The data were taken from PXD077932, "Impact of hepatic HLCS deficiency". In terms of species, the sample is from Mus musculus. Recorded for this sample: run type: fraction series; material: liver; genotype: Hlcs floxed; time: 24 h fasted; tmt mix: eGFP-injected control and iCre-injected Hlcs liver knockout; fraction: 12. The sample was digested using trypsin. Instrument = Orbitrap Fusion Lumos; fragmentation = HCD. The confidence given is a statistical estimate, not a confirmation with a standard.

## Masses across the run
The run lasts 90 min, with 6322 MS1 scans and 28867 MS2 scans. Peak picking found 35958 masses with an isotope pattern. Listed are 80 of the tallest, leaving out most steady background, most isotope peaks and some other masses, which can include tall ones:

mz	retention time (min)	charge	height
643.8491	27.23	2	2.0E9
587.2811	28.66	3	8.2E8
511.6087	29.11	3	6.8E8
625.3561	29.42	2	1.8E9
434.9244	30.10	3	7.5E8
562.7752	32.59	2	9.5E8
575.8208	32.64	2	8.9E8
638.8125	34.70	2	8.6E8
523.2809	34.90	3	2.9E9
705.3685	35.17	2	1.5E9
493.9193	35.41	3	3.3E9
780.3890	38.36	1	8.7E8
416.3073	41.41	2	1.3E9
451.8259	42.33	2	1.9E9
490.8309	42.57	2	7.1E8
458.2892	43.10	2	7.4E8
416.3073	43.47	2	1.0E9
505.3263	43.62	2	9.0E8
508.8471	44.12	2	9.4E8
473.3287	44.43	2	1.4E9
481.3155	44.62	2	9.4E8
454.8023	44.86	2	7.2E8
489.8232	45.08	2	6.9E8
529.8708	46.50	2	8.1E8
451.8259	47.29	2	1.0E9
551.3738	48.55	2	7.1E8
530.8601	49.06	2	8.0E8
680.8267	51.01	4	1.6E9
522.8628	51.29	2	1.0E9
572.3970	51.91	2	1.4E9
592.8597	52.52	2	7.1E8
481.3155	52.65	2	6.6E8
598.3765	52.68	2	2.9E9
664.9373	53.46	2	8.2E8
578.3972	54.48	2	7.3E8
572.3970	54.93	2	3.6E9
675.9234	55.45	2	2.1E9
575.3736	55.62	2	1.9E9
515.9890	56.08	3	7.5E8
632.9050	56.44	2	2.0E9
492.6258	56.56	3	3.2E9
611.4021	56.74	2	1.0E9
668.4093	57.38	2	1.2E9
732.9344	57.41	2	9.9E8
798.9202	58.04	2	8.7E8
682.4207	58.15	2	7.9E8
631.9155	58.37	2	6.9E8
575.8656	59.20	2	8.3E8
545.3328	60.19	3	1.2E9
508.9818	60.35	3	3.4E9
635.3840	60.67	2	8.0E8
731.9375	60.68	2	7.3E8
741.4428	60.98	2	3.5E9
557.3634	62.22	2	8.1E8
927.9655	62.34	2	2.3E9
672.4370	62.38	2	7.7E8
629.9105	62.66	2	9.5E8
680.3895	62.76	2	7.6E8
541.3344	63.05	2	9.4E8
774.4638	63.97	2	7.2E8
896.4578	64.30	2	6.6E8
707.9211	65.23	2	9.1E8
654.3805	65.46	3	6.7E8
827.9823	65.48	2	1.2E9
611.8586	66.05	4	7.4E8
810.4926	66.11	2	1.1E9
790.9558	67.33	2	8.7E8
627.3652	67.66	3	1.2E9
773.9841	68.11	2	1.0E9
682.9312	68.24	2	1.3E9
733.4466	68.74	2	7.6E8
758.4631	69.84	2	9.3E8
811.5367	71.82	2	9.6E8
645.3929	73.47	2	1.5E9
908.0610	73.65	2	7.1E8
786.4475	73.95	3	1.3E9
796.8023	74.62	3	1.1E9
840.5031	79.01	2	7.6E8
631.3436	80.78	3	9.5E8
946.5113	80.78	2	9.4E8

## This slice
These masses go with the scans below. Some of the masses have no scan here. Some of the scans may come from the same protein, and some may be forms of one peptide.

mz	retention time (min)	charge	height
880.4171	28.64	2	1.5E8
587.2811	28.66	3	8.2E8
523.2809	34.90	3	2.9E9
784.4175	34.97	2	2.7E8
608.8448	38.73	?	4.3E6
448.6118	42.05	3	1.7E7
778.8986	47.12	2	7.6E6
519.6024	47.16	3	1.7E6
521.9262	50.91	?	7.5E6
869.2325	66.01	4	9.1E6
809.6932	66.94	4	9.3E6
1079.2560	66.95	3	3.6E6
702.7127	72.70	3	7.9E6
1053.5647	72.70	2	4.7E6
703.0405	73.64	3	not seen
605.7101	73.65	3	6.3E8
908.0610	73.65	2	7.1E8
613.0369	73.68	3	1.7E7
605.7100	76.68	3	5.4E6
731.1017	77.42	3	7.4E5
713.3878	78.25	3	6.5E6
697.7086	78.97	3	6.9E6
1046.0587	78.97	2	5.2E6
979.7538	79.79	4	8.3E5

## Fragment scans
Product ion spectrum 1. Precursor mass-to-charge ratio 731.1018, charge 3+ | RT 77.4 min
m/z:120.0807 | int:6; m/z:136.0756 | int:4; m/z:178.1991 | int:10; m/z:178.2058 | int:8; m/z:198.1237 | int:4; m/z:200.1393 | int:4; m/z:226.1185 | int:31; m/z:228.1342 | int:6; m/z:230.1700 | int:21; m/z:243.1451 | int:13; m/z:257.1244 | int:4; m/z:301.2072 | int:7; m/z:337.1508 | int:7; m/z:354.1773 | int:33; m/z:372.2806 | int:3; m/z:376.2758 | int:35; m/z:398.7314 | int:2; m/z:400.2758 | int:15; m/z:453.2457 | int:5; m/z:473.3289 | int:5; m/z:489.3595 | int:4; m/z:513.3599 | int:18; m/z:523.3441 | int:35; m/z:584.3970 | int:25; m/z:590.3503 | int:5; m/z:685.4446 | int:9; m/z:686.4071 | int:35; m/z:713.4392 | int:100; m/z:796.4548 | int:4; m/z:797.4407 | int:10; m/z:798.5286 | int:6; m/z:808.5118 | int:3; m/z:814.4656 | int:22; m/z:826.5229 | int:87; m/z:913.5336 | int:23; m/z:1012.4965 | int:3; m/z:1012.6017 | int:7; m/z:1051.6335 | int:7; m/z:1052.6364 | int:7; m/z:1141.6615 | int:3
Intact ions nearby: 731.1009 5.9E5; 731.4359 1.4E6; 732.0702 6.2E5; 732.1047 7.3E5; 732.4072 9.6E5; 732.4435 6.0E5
Candidate peptides: {"(tmt)-AVLAELPQQVVQYFK(tmt)": 0.99}
Source protein: Copine-2 (Cpne2, P59108)
Peaks accounted for: 376.2758 (y1), 523.3441 (y2), 686.4071 (y3), 814.4656 (y4), 913.5336 (y5), 1012.6017 (y6), 301.2072 (b1), 400.2758 (b2), 513.3599 (b3), 584.3970 (b4), 713.4392 (b5), 826.5229 (b6), 1051.6335 (b8), 796.4548 (y4-H2O), 797.4407 (y4-NH3), 808.5118 (b6-H2O), 372.2806 (a2), 685.4446 (a5), 798.5286 (a6), 198.1237 (internal PQ-CO), 200.1393 (internal QV-CO), 226.1185 (internal PQ), 228.1342 (internal QV), 257.1244 (internal QQ), 354.1773 (internal PQQ), 453.2457 (internal PQQV), 120.0807 (immonium F), 136.0756 (immonium Y), 230.1700 (whole tag), 1052.6364 (b8 iso1)

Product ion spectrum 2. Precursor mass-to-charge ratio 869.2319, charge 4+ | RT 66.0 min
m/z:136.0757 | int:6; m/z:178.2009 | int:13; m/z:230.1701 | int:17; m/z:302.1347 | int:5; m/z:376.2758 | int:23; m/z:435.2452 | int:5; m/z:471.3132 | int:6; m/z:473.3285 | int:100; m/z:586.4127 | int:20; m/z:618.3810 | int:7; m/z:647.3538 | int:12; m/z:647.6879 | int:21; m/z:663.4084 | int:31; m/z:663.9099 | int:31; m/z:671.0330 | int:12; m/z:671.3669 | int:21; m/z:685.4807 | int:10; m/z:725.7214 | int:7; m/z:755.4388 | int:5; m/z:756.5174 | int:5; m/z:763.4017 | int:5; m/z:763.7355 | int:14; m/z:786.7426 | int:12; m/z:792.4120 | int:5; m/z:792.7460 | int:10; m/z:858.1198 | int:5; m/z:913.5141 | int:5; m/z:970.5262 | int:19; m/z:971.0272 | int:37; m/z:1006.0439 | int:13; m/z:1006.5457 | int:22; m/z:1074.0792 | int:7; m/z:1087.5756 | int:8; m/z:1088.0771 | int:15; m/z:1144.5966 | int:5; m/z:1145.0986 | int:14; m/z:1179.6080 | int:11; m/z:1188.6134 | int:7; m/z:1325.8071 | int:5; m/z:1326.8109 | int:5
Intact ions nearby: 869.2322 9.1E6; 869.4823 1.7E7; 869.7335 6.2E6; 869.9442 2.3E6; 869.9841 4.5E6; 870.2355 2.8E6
Candidate peptides: {"(tmt)-IQFHNVK(tmt)PEC(cam)LDAYNSLTEAVLPK(tmt)": 0.99}
Source protein: Protein NipSnap homolog 1 (Nipsnap1, O55125)
Peaks accounted for: 376.2758 (y1), 473.3285 (y2), 586.4127 (y3), 685.4807 (y4), 756.5174 (y5), 471.3132 (b2), 618.3810 (b3), 755.4388 (b4), 435.2452 (b5^2), 1325.8071 (b7), 663.4084 (b7^2), 970.5262 (b12^2), 647.3538 (b12^3), 1006.0439 (b13^2), 671.0330 (b13^3), 1087.5756 (b14^2), 1144.5966 (b15^2), 763.4017 (b15^3), 792.4120 (b16^3), 1179.6080 (b16-NH3^2), 302.1347 (internal TEA), 136.0757 (immonium Y), 230.1701 (whole tag), 647.6879 (b12^3 iso1), 663.9099 (b7^2 iso1), 671.3669 (b13^3 iso1), 792.7460 (b16^3 iso1), 971.0272 (b12^2 iso1), 1006.5457 (b13^2 iso1), 1088.0771 (b14^2 iso1), 1145.0986 (b15^2 iso1), 1326.8109 (b7 iso1)

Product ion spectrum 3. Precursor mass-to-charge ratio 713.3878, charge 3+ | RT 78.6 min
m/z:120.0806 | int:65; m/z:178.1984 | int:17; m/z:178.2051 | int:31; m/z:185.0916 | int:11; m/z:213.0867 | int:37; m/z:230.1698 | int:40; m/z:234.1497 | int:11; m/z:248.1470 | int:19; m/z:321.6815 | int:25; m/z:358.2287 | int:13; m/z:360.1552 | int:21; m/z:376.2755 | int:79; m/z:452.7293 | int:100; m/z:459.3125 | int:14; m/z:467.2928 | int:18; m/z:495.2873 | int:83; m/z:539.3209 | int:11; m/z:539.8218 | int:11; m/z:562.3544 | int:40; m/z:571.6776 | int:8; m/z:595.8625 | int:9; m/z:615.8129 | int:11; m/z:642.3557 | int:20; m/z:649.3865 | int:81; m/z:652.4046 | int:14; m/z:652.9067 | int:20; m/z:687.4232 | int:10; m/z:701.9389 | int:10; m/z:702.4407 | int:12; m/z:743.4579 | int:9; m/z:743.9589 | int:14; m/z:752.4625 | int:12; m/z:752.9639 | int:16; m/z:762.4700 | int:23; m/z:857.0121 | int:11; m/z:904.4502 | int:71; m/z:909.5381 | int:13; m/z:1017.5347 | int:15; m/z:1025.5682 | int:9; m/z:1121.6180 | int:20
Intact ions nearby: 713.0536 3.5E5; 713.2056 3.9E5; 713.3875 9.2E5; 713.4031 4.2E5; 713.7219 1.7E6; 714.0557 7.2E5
Candidate peptides: {"(tmt)-AGHFFDLPDFLSWK(tmt)": 0.99}
Source protein: FGGY carbohydrate kinase domain-containing protein (Fggy, A2AJL3)
Peaks accounted for: 376.2755 (y1), 562.3544 (y2), 649.3865 (y3), 762.4700 (y4), 909.5381 (y5), 1121.6180 (y7), 358.2287 (b2), 495.2873 (b3), 248.1470 (b3^2), 642.3557 (b4), 321.6815 (b4^2), 904.4502 (b6), 452.7293 (b6^2), 1017.5347 (b7), 467.2928 (a3), 185.0916 (internal PD-CO), 213.0867 (internal PD), 360.1552 (internal PDF), 120.0806 (immonium F), 230.1698 (whole tag)

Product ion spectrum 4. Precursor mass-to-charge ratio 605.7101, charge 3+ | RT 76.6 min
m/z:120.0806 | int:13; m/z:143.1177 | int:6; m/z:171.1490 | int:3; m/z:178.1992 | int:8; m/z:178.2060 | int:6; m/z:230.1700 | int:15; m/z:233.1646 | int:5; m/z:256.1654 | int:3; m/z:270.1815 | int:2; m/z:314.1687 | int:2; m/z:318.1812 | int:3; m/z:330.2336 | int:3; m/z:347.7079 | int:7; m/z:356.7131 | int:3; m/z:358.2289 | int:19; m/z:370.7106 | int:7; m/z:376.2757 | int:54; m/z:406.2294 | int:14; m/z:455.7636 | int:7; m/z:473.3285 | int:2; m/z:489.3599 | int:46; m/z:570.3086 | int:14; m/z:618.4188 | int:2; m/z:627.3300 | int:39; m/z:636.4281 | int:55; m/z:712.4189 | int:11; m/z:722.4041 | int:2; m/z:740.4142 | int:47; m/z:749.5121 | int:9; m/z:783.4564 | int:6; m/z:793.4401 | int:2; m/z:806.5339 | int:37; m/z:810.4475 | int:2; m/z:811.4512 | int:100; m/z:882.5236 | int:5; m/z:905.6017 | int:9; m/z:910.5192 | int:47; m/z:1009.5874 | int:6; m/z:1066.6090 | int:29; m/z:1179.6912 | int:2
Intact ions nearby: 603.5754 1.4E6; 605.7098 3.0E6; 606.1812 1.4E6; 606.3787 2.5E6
Candidate peptides: {"(tmt)-QPDGIAVVGIFLK(tmt)": 0.99}
Source protein: Carbonic anhydrase 3 (Ca3, P16015)
Peaks accounted for: 376.2757 (y1), 489.3599 (y2), 636.4281 (y3), 749.5121 (y4), 806.5339 (y5), 905.6017 (y6), 358.2289 (b1), 570.3086 (b3), 627.3300 (b4), 740.4142 (b5), 811.4512 (b6), 910.5192 (b7), 1009.5874 (b8), 1066.6090 (b9), 1179.6912 (b10), 618.4188 (y3-H2O), 722.4041 (b5-H2O), 793.4401 (b6-H2O), 330.2336 (a1), 712.4189 (a5), 783.4564 (a6), 882.5236 (a7), 256.1654 (internal VVG), 270.1815 (internal AVV), 318.1812 (internal GIF), 120.0806 (immonium F), 230.1700 (whole tag)

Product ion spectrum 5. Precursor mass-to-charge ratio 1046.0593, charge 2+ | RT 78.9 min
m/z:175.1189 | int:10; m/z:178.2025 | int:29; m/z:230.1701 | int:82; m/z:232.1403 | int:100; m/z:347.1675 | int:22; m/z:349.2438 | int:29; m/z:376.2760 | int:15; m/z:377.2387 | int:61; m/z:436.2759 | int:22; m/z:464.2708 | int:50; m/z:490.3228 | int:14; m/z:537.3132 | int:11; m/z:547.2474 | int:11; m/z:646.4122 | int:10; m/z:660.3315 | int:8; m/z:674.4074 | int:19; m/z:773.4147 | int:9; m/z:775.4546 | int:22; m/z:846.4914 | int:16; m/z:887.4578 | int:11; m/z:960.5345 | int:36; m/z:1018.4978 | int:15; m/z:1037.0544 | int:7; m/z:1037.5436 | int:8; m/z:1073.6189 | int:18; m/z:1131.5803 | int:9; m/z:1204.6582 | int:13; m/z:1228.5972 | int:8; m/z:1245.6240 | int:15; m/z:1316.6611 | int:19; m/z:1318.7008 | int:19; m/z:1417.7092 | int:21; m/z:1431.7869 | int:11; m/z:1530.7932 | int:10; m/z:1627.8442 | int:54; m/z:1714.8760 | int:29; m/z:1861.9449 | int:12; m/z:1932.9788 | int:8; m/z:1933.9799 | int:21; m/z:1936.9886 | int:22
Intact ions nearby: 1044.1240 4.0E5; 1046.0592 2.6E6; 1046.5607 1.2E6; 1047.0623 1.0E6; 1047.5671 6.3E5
Candidate peptides: {"(tmt)-FSPLTANLMNLLAEN(deam)GR": 0.99}
Source protein: ATP synthase peripheral stalk subunit OSCP, mitochondrial (Atp5po, Q9DB20)
Peaks accounted for: 175.1189 (y1), 232.1403 (y2), 347.1675 (y3), 547.2474 (y5), 660.3315 (y6), 773.4147 (y7), 887.4578 (y8), 1018.4978 (y9), 1131.5803 (y10), 1245.6240 (y11), 1316.6611 (y12), 1417.7092 (y13), 1530.7932 (y14), 1627.8442 (y15), 1714.8760 (y16), 377.2387 (b1), 464.2708 (b2), 674.4074 (b4), 775.4546 (b5), 846.4914 (b6), 960.5345 (b7), 1073.6189 (b8), 1204.6582 (b9), 1318.7008 (b10), 1431.7869 (b11), 1228.5972 (y11-NH3), 349.2438 (a1), 436.2759 (a2), 646.4122 (a4), 1037.0544 (prec-H2O^2), 1037.5436 (prec-NH3^2), 230.1701 (whole tag)

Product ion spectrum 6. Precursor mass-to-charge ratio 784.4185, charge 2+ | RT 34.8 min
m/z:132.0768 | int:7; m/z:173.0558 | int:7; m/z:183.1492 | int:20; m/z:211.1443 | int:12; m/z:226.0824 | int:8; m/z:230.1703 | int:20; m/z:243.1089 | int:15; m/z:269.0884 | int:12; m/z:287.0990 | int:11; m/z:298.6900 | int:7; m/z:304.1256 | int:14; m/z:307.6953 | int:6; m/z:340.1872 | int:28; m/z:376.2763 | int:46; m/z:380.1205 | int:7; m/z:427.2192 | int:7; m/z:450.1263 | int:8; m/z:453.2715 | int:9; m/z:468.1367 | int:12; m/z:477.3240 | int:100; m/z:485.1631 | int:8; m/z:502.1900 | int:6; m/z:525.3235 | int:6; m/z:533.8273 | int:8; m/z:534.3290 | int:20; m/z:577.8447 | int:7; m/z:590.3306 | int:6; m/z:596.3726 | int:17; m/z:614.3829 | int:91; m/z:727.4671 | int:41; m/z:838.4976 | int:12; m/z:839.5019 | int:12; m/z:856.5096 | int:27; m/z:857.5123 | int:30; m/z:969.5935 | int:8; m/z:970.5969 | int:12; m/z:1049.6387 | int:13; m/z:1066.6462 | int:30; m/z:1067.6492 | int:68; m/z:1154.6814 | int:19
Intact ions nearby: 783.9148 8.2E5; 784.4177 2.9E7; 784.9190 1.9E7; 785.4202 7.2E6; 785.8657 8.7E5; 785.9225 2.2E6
Candidate peptides: {"GDNQSPIELHTK(tmt)": 0.99}
Source protein: Carbonic anhydrase 3 (Ca3, P16015)
Peaks accounted for: 376.2763 (y1), 477.3240 (y2), 614.3829 (y3), 727.4671 (y4), 856.5096 (y5), 969.5935 (y6), 1066.6462 (y7), 533.8273 (y7^2), 173.0558 (b2), 287.0990 (b3), 502.1900 (b5), 596.3726 (y3-H2O), 838.4976 (y5-H2O), 269.0884 (b3-H2O), 485.1631 (b5-NH3), 183.1492 (internal PI-CO), 211.1443 (internal PI), 243.1089 (internal NQ), 340.1872 (internal PIE), 427.2192 (internal SPIE), 453.2715 (internal PIEL), 590.3306 (internal PIELH), 230.1703 (whole tag), 839.5019 (y5-H2O iso1), 857.5123 (y5 iso1)

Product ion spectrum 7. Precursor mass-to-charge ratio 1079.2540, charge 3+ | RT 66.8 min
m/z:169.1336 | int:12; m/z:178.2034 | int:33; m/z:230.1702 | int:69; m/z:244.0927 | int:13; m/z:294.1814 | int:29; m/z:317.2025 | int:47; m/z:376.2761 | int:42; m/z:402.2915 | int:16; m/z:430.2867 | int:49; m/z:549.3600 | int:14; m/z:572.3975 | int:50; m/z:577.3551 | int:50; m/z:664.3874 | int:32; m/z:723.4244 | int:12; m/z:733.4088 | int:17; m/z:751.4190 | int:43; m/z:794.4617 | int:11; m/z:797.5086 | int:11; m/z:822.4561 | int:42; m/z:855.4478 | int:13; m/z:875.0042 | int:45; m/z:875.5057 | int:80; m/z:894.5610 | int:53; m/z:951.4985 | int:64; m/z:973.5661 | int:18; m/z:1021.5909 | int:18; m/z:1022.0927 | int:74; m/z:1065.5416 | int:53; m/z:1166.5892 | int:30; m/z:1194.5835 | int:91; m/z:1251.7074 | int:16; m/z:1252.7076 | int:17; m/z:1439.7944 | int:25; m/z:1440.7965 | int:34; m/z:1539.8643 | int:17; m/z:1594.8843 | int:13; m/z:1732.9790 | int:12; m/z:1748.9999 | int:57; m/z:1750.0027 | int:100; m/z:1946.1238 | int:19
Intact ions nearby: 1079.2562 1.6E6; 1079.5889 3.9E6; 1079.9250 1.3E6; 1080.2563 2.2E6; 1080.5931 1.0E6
Candidate peptides: {"(tmt)-SLFSSAENEPPVPLVGNW(diox)RPPQPVK(tmt)": 0.85}
Source protein: Carbonic anhydrase 3 (Ca3, P16015)
Peaks accounted for: 376.2761 (y1), 572.3975 (y3), 797.5086 (y5), 894.5610 (y6), 1439.7944 (y10), 1748.9999 (y13), 875.0042 (y13^2), 1021.5909 (y16^2), 317.2025 (b1), 430.2867 (b2), 577.3551 (b3), 664.3874 (b4), 751.4190 (b5), 822.4561 (b6), 951.4985 (b7), 1065.5416 (b8), 1194.5835 (b9), 1251.7074 (y8-NH3), 733.4088 (b5-H2O), 402.2915 (a2), 549.3600 (a3), 723.4244 (a5), 794.4617 (a6), 1166.5892 (a9), 244.0927 (internal EN), 294.1814 (internal PPV), 230.1702 (whole tag), 875.5057 (y13^2 iso1), 1252.7076 (y8-NH3 iso1), 1440.7965 (y10 iso1), 1750.0027 (y13 iso1)

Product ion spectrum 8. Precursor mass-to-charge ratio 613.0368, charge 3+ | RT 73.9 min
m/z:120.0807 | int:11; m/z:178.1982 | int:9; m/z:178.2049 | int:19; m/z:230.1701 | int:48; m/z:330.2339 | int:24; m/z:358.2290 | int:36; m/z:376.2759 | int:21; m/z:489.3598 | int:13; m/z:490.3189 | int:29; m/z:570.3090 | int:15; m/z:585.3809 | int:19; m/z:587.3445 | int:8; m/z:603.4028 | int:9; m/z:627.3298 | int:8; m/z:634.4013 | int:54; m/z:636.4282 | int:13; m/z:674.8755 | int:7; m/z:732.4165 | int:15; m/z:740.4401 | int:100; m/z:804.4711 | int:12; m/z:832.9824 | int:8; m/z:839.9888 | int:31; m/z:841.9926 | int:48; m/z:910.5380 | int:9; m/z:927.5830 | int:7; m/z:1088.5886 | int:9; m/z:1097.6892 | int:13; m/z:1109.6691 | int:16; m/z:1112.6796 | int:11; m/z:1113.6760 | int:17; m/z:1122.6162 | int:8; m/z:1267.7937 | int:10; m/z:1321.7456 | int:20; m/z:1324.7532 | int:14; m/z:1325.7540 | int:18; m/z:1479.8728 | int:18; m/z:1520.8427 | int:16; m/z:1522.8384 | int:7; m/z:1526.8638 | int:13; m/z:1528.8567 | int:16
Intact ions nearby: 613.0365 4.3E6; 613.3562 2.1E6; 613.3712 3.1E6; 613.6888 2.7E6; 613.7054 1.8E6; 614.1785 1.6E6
Candidate peptides: unidentified

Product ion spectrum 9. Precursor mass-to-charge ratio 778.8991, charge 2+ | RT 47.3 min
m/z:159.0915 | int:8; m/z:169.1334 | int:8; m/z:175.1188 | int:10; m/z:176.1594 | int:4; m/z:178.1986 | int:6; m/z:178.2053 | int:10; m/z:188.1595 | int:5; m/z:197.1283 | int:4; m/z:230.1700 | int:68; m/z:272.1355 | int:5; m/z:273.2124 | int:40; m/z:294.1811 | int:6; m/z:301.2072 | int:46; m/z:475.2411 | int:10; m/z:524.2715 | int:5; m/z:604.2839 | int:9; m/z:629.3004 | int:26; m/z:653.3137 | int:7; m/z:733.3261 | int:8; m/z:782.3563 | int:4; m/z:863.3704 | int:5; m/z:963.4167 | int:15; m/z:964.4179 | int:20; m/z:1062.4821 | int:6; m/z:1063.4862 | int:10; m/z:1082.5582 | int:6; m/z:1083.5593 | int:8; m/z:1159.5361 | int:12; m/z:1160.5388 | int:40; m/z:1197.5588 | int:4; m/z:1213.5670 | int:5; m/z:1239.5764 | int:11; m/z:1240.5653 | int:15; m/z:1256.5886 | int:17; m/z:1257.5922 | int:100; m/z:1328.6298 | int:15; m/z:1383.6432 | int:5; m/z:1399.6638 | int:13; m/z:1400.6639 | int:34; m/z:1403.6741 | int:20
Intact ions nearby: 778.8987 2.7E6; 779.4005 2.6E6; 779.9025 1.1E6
Candidate peptides: {"(tmt)-APPVTEEEWNR": 0.99}
Source protein: TBC1 domain family member 17 (Tbc1d17, Q8BYH7)
Peaks accounted for: 175.1188 (y1), 475.2411 (y3), 604.2839 (y4), 733.3261 (y5), 963.4167 (y7), 1062.4821 (y8), 1159.5361 (y9), 1256.5886 (y10), 301.2072 (b1), 1082.5582 (b8), 272.1355 (y2-NH3), 273.2124 (a1), 294.1811 (internal PPV), 524.2715 (internal PPVTE), 653.3137 (internal PPVTEE), 159.0915 (immonium W), 230.1700 (whole tag), 1083.5593 (b8 iso1)

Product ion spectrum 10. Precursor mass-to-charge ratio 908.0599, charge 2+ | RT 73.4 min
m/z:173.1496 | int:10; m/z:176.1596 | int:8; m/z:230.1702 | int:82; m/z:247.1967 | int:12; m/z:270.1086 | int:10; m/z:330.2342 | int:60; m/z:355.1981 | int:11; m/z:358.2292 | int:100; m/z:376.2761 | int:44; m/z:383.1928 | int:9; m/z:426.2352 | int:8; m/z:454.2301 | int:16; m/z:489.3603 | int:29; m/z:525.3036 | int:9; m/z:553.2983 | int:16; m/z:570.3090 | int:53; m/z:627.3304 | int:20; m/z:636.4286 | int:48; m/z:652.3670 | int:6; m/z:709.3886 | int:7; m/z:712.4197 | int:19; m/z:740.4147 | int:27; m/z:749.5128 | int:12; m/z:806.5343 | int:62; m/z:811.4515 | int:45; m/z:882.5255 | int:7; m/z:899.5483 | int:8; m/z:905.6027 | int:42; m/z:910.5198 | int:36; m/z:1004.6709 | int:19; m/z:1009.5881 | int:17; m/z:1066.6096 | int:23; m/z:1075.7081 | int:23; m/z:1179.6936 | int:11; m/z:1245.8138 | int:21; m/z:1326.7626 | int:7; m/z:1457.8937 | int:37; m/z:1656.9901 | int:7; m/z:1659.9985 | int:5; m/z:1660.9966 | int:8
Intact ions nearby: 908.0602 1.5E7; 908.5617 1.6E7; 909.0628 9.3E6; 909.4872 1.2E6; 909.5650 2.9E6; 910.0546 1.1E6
The same neutral mass as scan 4, in a different charge state, but 3 min earlier. Shared peaks include that scan's b9, b10, y1, y2, y3, y4, y5 and y6.
Candidate peptides: {"(tmt)-QPDGIAVVGIFLK(tmt)": 0.99}
Source protein: Carbonic anhydrase 3 (Ca3, P16015)
Peaks accounted for: 376.2761 (y1), 489.3603 (y2), 636.4286 (y3), 749.5128 (y4), 806.5343 (y5), 905.6027 (y6), 1004.6709 (y7), 1075.7081 (y8), 1245.8138 (y10), 1457.8937 (y12), 358.2292 (b1), 570.3090 (b3), 627.3304 (b4), 740.4147 (b5), 811.4515 (b6), 910.5198 (b7), 1009.5881 (b8), 1066.6096 (b9), 1179.6936 (b10), 1326.7626 (b11), 330.2342 (a1), 712.4197 (a5), 882.5255 (a7), 899.5483 (prec-NH3^2), 270.1086 (internal PDG), 383.1928 (internal PDGI), 454.2301 (internal PDGIA), 553.2983 (internal PDGIAV), 230.1702 (whole tag)

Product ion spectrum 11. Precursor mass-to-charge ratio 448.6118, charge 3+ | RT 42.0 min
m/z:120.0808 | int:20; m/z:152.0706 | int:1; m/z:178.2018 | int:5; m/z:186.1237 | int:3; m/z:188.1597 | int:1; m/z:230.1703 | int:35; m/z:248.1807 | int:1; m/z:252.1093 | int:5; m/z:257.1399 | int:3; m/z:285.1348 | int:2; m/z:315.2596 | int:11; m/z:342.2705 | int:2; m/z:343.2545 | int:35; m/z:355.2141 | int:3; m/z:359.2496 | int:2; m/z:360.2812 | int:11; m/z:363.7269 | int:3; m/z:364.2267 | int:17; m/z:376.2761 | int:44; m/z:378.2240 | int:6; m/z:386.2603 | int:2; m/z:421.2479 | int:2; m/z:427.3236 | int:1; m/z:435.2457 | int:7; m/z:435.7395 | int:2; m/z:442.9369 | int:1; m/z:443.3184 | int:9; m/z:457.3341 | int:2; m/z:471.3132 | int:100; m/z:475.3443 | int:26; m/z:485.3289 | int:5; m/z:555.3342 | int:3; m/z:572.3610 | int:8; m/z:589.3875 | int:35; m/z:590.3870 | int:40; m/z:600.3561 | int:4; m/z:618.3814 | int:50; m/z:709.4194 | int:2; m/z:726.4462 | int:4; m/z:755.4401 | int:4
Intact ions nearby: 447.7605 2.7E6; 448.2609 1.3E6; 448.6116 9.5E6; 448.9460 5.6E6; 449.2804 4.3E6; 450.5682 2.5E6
Relative to scan 2, the neutral mass is about 2130.08 Da lighter. Recurring here: scan 2's b2, b3, b4, b5^2 and y1.
Candidate peptides: {"(tmt)-IQFHNVK(tmt)": 0.98}
Source protein: Protein NipSnap homolog 1 (Nipsnap1, O55125) (or a close relative)
Peaks accounted for: 376.2761 (y1), 475.3443 (y2), 589.3875 (y3), 726.4462 (y4), 363.7269 (y4^2), 343.2545 (b1), 471.3132 (b2), 618.3814 (b3), 755.4401 (b4), 378.2240 (b4^2), 435.2457 (b5^2), 359.2496 (y1-NH3), 457.3341 (y2-H2O), 572.3610 (y3-NH3), 709.4194 (y4-NH3), 355.2141 (y4-NH3^2), 315.2596 (a1), 443.3184 (a2), 590.3870 (a3), 442.9369 (prec-NH3^3), 252.1093 (internal HN), 257.1399 (internal FH-CO), 285.1348 (internal FH), 120.0808 (immonium F), 230.1703 (whole tag)

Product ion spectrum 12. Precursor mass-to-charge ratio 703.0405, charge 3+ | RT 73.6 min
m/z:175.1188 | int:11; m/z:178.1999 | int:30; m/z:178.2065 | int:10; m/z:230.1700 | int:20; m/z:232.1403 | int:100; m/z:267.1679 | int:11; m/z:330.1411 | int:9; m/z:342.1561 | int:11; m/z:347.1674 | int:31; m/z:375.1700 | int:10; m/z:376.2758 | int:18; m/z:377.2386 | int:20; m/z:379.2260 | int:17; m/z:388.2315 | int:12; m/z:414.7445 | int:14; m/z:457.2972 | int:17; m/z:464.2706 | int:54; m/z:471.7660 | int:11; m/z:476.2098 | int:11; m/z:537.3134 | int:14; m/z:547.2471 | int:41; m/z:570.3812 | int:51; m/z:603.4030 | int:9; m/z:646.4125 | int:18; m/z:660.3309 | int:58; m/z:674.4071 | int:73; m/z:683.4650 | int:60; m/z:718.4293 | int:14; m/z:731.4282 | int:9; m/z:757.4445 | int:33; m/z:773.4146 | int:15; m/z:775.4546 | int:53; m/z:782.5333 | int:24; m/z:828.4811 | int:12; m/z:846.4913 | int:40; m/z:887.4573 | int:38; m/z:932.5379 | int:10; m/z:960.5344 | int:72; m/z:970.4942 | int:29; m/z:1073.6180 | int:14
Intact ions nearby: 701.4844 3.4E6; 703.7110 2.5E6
Relative to scan 5, this peptide measures about 16.00 Da heavier. Recurring here: that scan's b8, y1, y2, y3, y5, y6, y7 and y8.
Candidate peptides: {"(tmt)-FSPLTANLM(ox)NLLAEN(deam)GR": 0.99}
Source protein: ATP synthase peripheral stalk subunit OSCP, mitochondrial (Atp5po, Q9DB20)
Peaks accounted for: 175.1188 (y1), 232.1403 (y2), 347.1674 (y3), 476.2098 (y4), 547.2471 (y5), 660.3309 (y6), 773.4146 (y7), 887.4573 (y8), 377.2386 (b1), 464.2706 (b2), 674.4071 (b4), 775.4546 (b5), 846.4913 (b6), 960.5344 (b7), 1073.6180 (b8), 330.1411 (y3-NH3), 970.4942 (y9-CH4SO), 757.4445 (b5-H2O), 828.4811 (b6-H2O), 646.4125 (a4), 932.5379 (a7), 375.1700 (internal NLM(ox)), 230.1700 (whole tag)

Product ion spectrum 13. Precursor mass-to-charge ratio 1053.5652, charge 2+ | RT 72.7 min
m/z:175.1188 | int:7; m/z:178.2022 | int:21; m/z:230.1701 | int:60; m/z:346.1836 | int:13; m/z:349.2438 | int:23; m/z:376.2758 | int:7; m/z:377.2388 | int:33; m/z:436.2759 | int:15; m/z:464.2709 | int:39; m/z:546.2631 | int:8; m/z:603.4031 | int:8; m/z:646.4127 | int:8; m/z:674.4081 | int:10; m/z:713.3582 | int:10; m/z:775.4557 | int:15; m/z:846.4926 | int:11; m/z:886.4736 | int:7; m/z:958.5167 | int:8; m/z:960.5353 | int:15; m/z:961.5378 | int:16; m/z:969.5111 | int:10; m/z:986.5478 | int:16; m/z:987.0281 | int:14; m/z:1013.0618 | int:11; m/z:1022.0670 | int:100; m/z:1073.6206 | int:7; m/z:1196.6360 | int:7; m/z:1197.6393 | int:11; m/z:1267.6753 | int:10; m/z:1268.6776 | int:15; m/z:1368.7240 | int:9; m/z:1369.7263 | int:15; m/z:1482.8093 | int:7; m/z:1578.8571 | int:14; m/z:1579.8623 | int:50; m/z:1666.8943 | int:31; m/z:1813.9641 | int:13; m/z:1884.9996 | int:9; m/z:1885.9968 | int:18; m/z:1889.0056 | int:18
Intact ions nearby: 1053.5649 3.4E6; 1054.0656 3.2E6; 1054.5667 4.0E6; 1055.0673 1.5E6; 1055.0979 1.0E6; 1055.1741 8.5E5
Against scan 12, this peptide measures about 0.98 Da lighter. Recurring here: scan 12's b1, b2, b4, b5, b6, b7, b8 and y1. Shifted by that mass: that scan's y3 to 346.1836, y5 to 546.2631, y8 to 886.4736.
Candidate peptides: {"(tmt)-FSPLTANLM(ox)NLLAENGR": 0.99}
Source protein: ATP synthase peripheral stalk subunit OSCP, mitochondrial (Atp5po, Q9DB20)
Peaks accounted for: 175.1188 (y1), 346.1836 (y3), 546.2631 (y5), 886.4736 (y8), 377.2388 (b1), 464.2709 (b2), 674.4081 (b4), 775.4557 (b5), 846.4926 (b6), 960.5353 (b7), 1073.6206 (b8), 969.5111 (y9-CH4SO), 1196.6360 (y11-CH4SO), 1267.6753 (y12-CH4SO), 1368.7240 (y13-CH4SO), 1578.8571 (y15-CH4SO), 349.2438 (a1), 436.2759 (a2), 646.4127 (a4), 230.1701 (whole tag), 961.5378 (b7 iso1), 1197.6393 (y11-CH4SO iso1)

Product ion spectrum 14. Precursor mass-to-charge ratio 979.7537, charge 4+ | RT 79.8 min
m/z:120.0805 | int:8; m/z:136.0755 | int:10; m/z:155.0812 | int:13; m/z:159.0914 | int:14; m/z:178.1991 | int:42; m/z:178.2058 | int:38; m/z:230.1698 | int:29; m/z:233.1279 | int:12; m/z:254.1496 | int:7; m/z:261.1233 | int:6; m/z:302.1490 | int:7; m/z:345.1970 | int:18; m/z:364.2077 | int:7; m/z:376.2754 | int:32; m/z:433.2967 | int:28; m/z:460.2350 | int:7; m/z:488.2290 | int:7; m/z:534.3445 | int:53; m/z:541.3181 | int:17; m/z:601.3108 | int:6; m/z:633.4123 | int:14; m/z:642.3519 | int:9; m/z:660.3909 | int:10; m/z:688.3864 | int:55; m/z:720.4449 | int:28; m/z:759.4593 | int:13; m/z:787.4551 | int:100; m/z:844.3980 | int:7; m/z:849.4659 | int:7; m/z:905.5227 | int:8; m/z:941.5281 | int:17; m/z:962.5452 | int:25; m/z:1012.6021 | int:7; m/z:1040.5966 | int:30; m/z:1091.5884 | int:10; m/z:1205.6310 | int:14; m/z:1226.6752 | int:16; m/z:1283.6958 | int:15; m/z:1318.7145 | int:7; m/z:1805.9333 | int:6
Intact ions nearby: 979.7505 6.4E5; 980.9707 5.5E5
Candidate peptides: {"(tmt)-DPVFVPGVWGPYYSAM(ox)VPGFWLNEGGQSVTGK(tmt)": 0.99}
Source protein: FGGY carbohydrate kinase domain-containing protein (Fggy, A2AJL3)
Peaks accounted for: 376.2754 (y1), 433.2967 (y2), 534.3445 (y3), 633.4123 (y4), 720.4449 (y5), 905.5227 (y7), 962.5452 (y8), 1091.5884 (y9), 1205.6310 (y10), 1318.7145 (y11), 1805.9333 (y15), 345.1970 (b1), 541.3181 (b3), 688.3864 (b4), 787.4551 (b5), 941.5281 (b7), 1040.5966 (b8), 1226.6752 (b9), 1283.6958 (b10), 660.3909 (a4), 759.4593 (a5), 1012.6021 (a8), 155.0812 (internal PG), 233.1279 (internal PY-CO), 254.1496 (internal VPG), 261.1233 (internal PY), 302.1490 (internal PGF), 488.2290 (internal PGFW), 601.3108 (internal PGFWL), 120.0805 (immonium F), 136.0755 (immonium Y), 159.0914 (immonium W), 230.1698 (whole tag)

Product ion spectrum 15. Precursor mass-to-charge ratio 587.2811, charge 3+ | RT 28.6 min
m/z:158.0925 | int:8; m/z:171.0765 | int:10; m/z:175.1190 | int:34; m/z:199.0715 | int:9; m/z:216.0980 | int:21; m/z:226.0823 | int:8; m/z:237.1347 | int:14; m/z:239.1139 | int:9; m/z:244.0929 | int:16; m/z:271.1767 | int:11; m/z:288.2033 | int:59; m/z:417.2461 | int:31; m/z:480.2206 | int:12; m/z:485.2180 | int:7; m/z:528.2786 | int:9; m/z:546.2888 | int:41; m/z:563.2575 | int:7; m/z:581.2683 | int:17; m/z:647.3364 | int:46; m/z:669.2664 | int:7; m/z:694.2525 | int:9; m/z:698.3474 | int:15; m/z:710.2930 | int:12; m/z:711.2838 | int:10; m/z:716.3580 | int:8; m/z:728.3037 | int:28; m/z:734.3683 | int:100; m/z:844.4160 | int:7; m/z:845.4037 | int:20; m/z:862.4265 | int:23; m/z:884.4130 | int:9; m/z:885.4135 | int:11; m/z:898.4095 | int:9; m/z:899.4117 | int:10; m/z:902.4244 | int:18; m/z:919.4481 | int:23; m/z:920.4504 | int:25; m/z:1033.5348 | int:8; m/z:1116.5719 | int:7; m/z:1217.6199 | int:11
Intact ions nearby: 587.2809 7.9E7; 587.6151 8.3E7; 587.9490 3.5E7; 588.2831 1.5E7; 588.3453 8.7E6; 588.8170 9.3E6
Candidate peptides: {"NEVHTM(ox)LGQSTEEIR": 0.99}
Source protein: Apolipoprotein E (Apoe, P08226)
Peaks accounted for: 175.1190 (y1), 288.2033 (y2), 417.2461 (y3), 546.2888 (y4), 647.3364 (y5), 734.3683 (y6), 862.4265 (y7), 919.4481 (y8), 244.0929 (b2), 480.2206 (b4), 581.2683 (b5), 728.3037 (b6), 898.4095 (b8), 158.0925 (y1-NH3), 271.1767 (y2-NH3), 528.2786 (y4-H2O), 716.3580 (y6-H2O), 844.4160 (y7-H2O), 845.4037 (y7-NH3), 902.4244 (y8-NH3), 226.0823 (b2-H2O), 563.2575 (b5-H2O), 710.2930 (b6-H2O), 711.2838 (b6-NH3), 216.0980 (a2), 237.1347 (internal VH), 239.1139 (internal HT), 485.2180 (internal VHTM(ox)), 899.4117 (b8 iso1), 920.4504 (y8 iso1)

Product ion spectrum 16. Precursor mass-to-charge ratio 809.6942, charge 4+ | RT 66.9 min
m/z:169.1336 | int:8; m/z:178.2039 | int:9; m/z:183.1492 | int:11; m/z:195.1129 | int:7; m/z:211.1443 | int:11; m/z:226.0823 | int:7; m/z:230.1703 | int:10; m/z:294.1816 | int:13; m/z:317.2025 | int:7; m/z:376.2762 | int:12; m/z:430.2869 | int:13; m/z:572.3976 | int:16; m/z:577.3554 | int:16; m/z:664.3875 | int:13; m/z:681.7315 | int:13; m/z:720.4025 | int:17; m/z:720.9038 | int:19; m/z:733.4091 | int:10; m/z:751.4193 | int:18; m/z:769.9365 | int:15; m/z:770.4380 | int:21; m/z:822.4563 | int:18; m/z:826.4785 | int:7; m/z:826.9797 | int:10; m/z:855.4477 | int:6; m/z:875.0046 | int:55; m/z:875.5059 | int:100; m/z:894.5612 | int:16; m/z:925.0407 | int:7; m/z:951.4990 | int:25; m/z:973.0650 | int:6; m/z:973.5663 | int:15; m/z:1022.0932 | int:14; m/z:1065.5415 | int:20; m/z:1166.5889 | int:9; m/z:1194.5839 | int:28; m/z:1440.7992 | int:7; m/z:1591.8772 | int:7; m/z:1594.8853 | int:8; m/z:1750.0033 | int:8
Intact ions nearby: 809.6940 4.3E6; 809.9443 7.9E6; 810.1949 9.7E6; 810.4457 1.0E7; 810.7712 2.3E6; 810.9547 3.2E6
The same neutral mass as scan 7, in a different charge state and at about the same time. Recurring here: that scan's b6, b7, b8, b9, y1, y3, y6 and y13^2.
Candidate peptides: {"(tmt)-SLFSSAENEPPVPLVGNW(diox)RPPQPVK(tmt)": 0.85}
Source protein: Carbonic anhydrase 3 (Ca3, P16015)
Peaks accounted for: 376.2762 (y1), 572.3976 (y3), 894.5612 (y6), 720.4025 (y10^2), 769.9365 (y11^2), 826.4785 (y12^2), 875.0046 (y13^2), 973.0650 (y15^2), 317.2025 (b1), 430.2869 (b2), 577.3554 (b3), 664.3875 (b4), 751.4193 (b5), 822.4563 (b6), 951.4990 (b7), 1065.5415 (b8), 1194.5839 (b9), 733.4091 (b5-H2O), 1166.5889 (a9), 183.1492 (internal PL-CO), 195.1129 (internal PP), 211.1443 (internal PL), 294.1816 (internal PPV), 230.1703 (whole tag), 720.9038 (y10^2 iso1), 770.4380 (y11^2 iso1), 826.9797 (y12^2 iso1), 875.5059 (y13^2 iso1)

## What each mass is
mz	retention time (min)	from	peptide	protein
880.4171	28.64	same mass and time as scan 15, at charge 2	NEVHTM(ox)LGQSTEEIR	Apoe
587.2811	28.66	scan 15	NEVHTM(ox)LGQSTEEIR	Apoe
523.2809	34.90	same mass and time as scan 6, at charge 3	GDNQSPIELHTK(tmt)	Ca3
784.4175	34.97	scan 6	GDNQSPIELHTK(tmt)	Ca3
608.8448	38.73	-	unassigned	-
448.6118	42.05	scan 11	(tmt)-IQFHNVK(tmt)	Nipsnap1 (or a close relative)
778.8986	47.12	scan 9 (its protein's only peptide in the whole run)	(tmt)-APPVTEEEWNR	Tbc1d17 (rests on one peptide)
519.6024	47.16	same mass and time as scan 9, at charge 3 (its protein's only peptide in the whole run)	(tmt)-APPVTEEEWNR	Tbc1d17 (rests on one peptide)
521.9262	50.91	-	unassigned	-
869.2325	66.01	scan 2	(tmt)-IQFHNVK(tmt)PEC(cam)LDAYNSLTEAVLPK(tmt)	Nipsnap1
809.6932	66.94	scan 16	(tmt)-SLFSSAENEPPVPLVGNW(diox)RPPQPVK(tmt)	Ca3
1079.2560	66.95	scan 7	(tmt)-SLFSSAENEPPVPLVGNW(diox)RPPQPVK(tmt)	Ca3
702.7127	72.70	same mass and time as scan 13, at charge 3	(tmt)-FSPLTANLM(ox)NLLAENGR	Atp5po
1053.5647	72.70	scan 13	(tmt)-FSPLTANLM(ox)NLLAENGR	Atp5po
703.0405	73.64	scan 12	(tmt)-FSPLTANLM(ox)NLLAEN(deam)GR	Atp5po
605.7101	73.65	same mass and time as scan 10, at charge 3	(tmt)-QPDGIAVVGIFLK(tmt)	Ca3
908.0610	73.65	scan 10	(tmt)-QPDGIAVVGIFLK(tmt)	Ca3
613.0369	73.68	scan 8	unassigned	-
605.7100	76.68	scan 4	(tmt)-QPDGIAVVGIFLK(tmt)	Ca3
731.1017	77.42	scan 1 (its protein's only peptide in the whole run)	(tmt)-AVLAELPQQVVQYFK(tmt)	Cpne2 (rests on one peptide)
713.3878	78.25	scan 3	(tmt)-AGHFFDLPDFLSWK(tmt)	Fggy
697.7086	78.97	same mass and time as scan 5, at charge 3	(tmt)-FSPLTANLMNLLAEN(deam)GR	Atp5po
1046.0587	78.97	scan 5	(tmt)-FSPLTANLMNLLAEN(deam)GR	Atp5po
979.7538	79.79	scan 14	(tmt)-DPVFVPGVWGPYYSAM(ox)VPGFWLNEGGQSVTGK(tmt)	Fggy

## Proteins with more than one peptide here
- Scans 2 and 11: 2 peptides of Protein NipSnap homolog 1 (Nipsnap1, O55125). These scans cover residues 74-97 of its 284 residues. 1 of the peptides could also come from a close relative.
- Scans 3 and 14: 2 peptides of FGGY carbohydrate kinase domain-containing protein (Fggy, A2AJL3). These scans cover residues 166-179 and 306-337 of its 552 residues.
- Scans 4, 6, 7, 10 and 16: 3 peptides of Carbonic anhydrase 3 (Ca3, P16015). These scans cover residues 25-36, 136-148 and 227-251 of its 260 residues.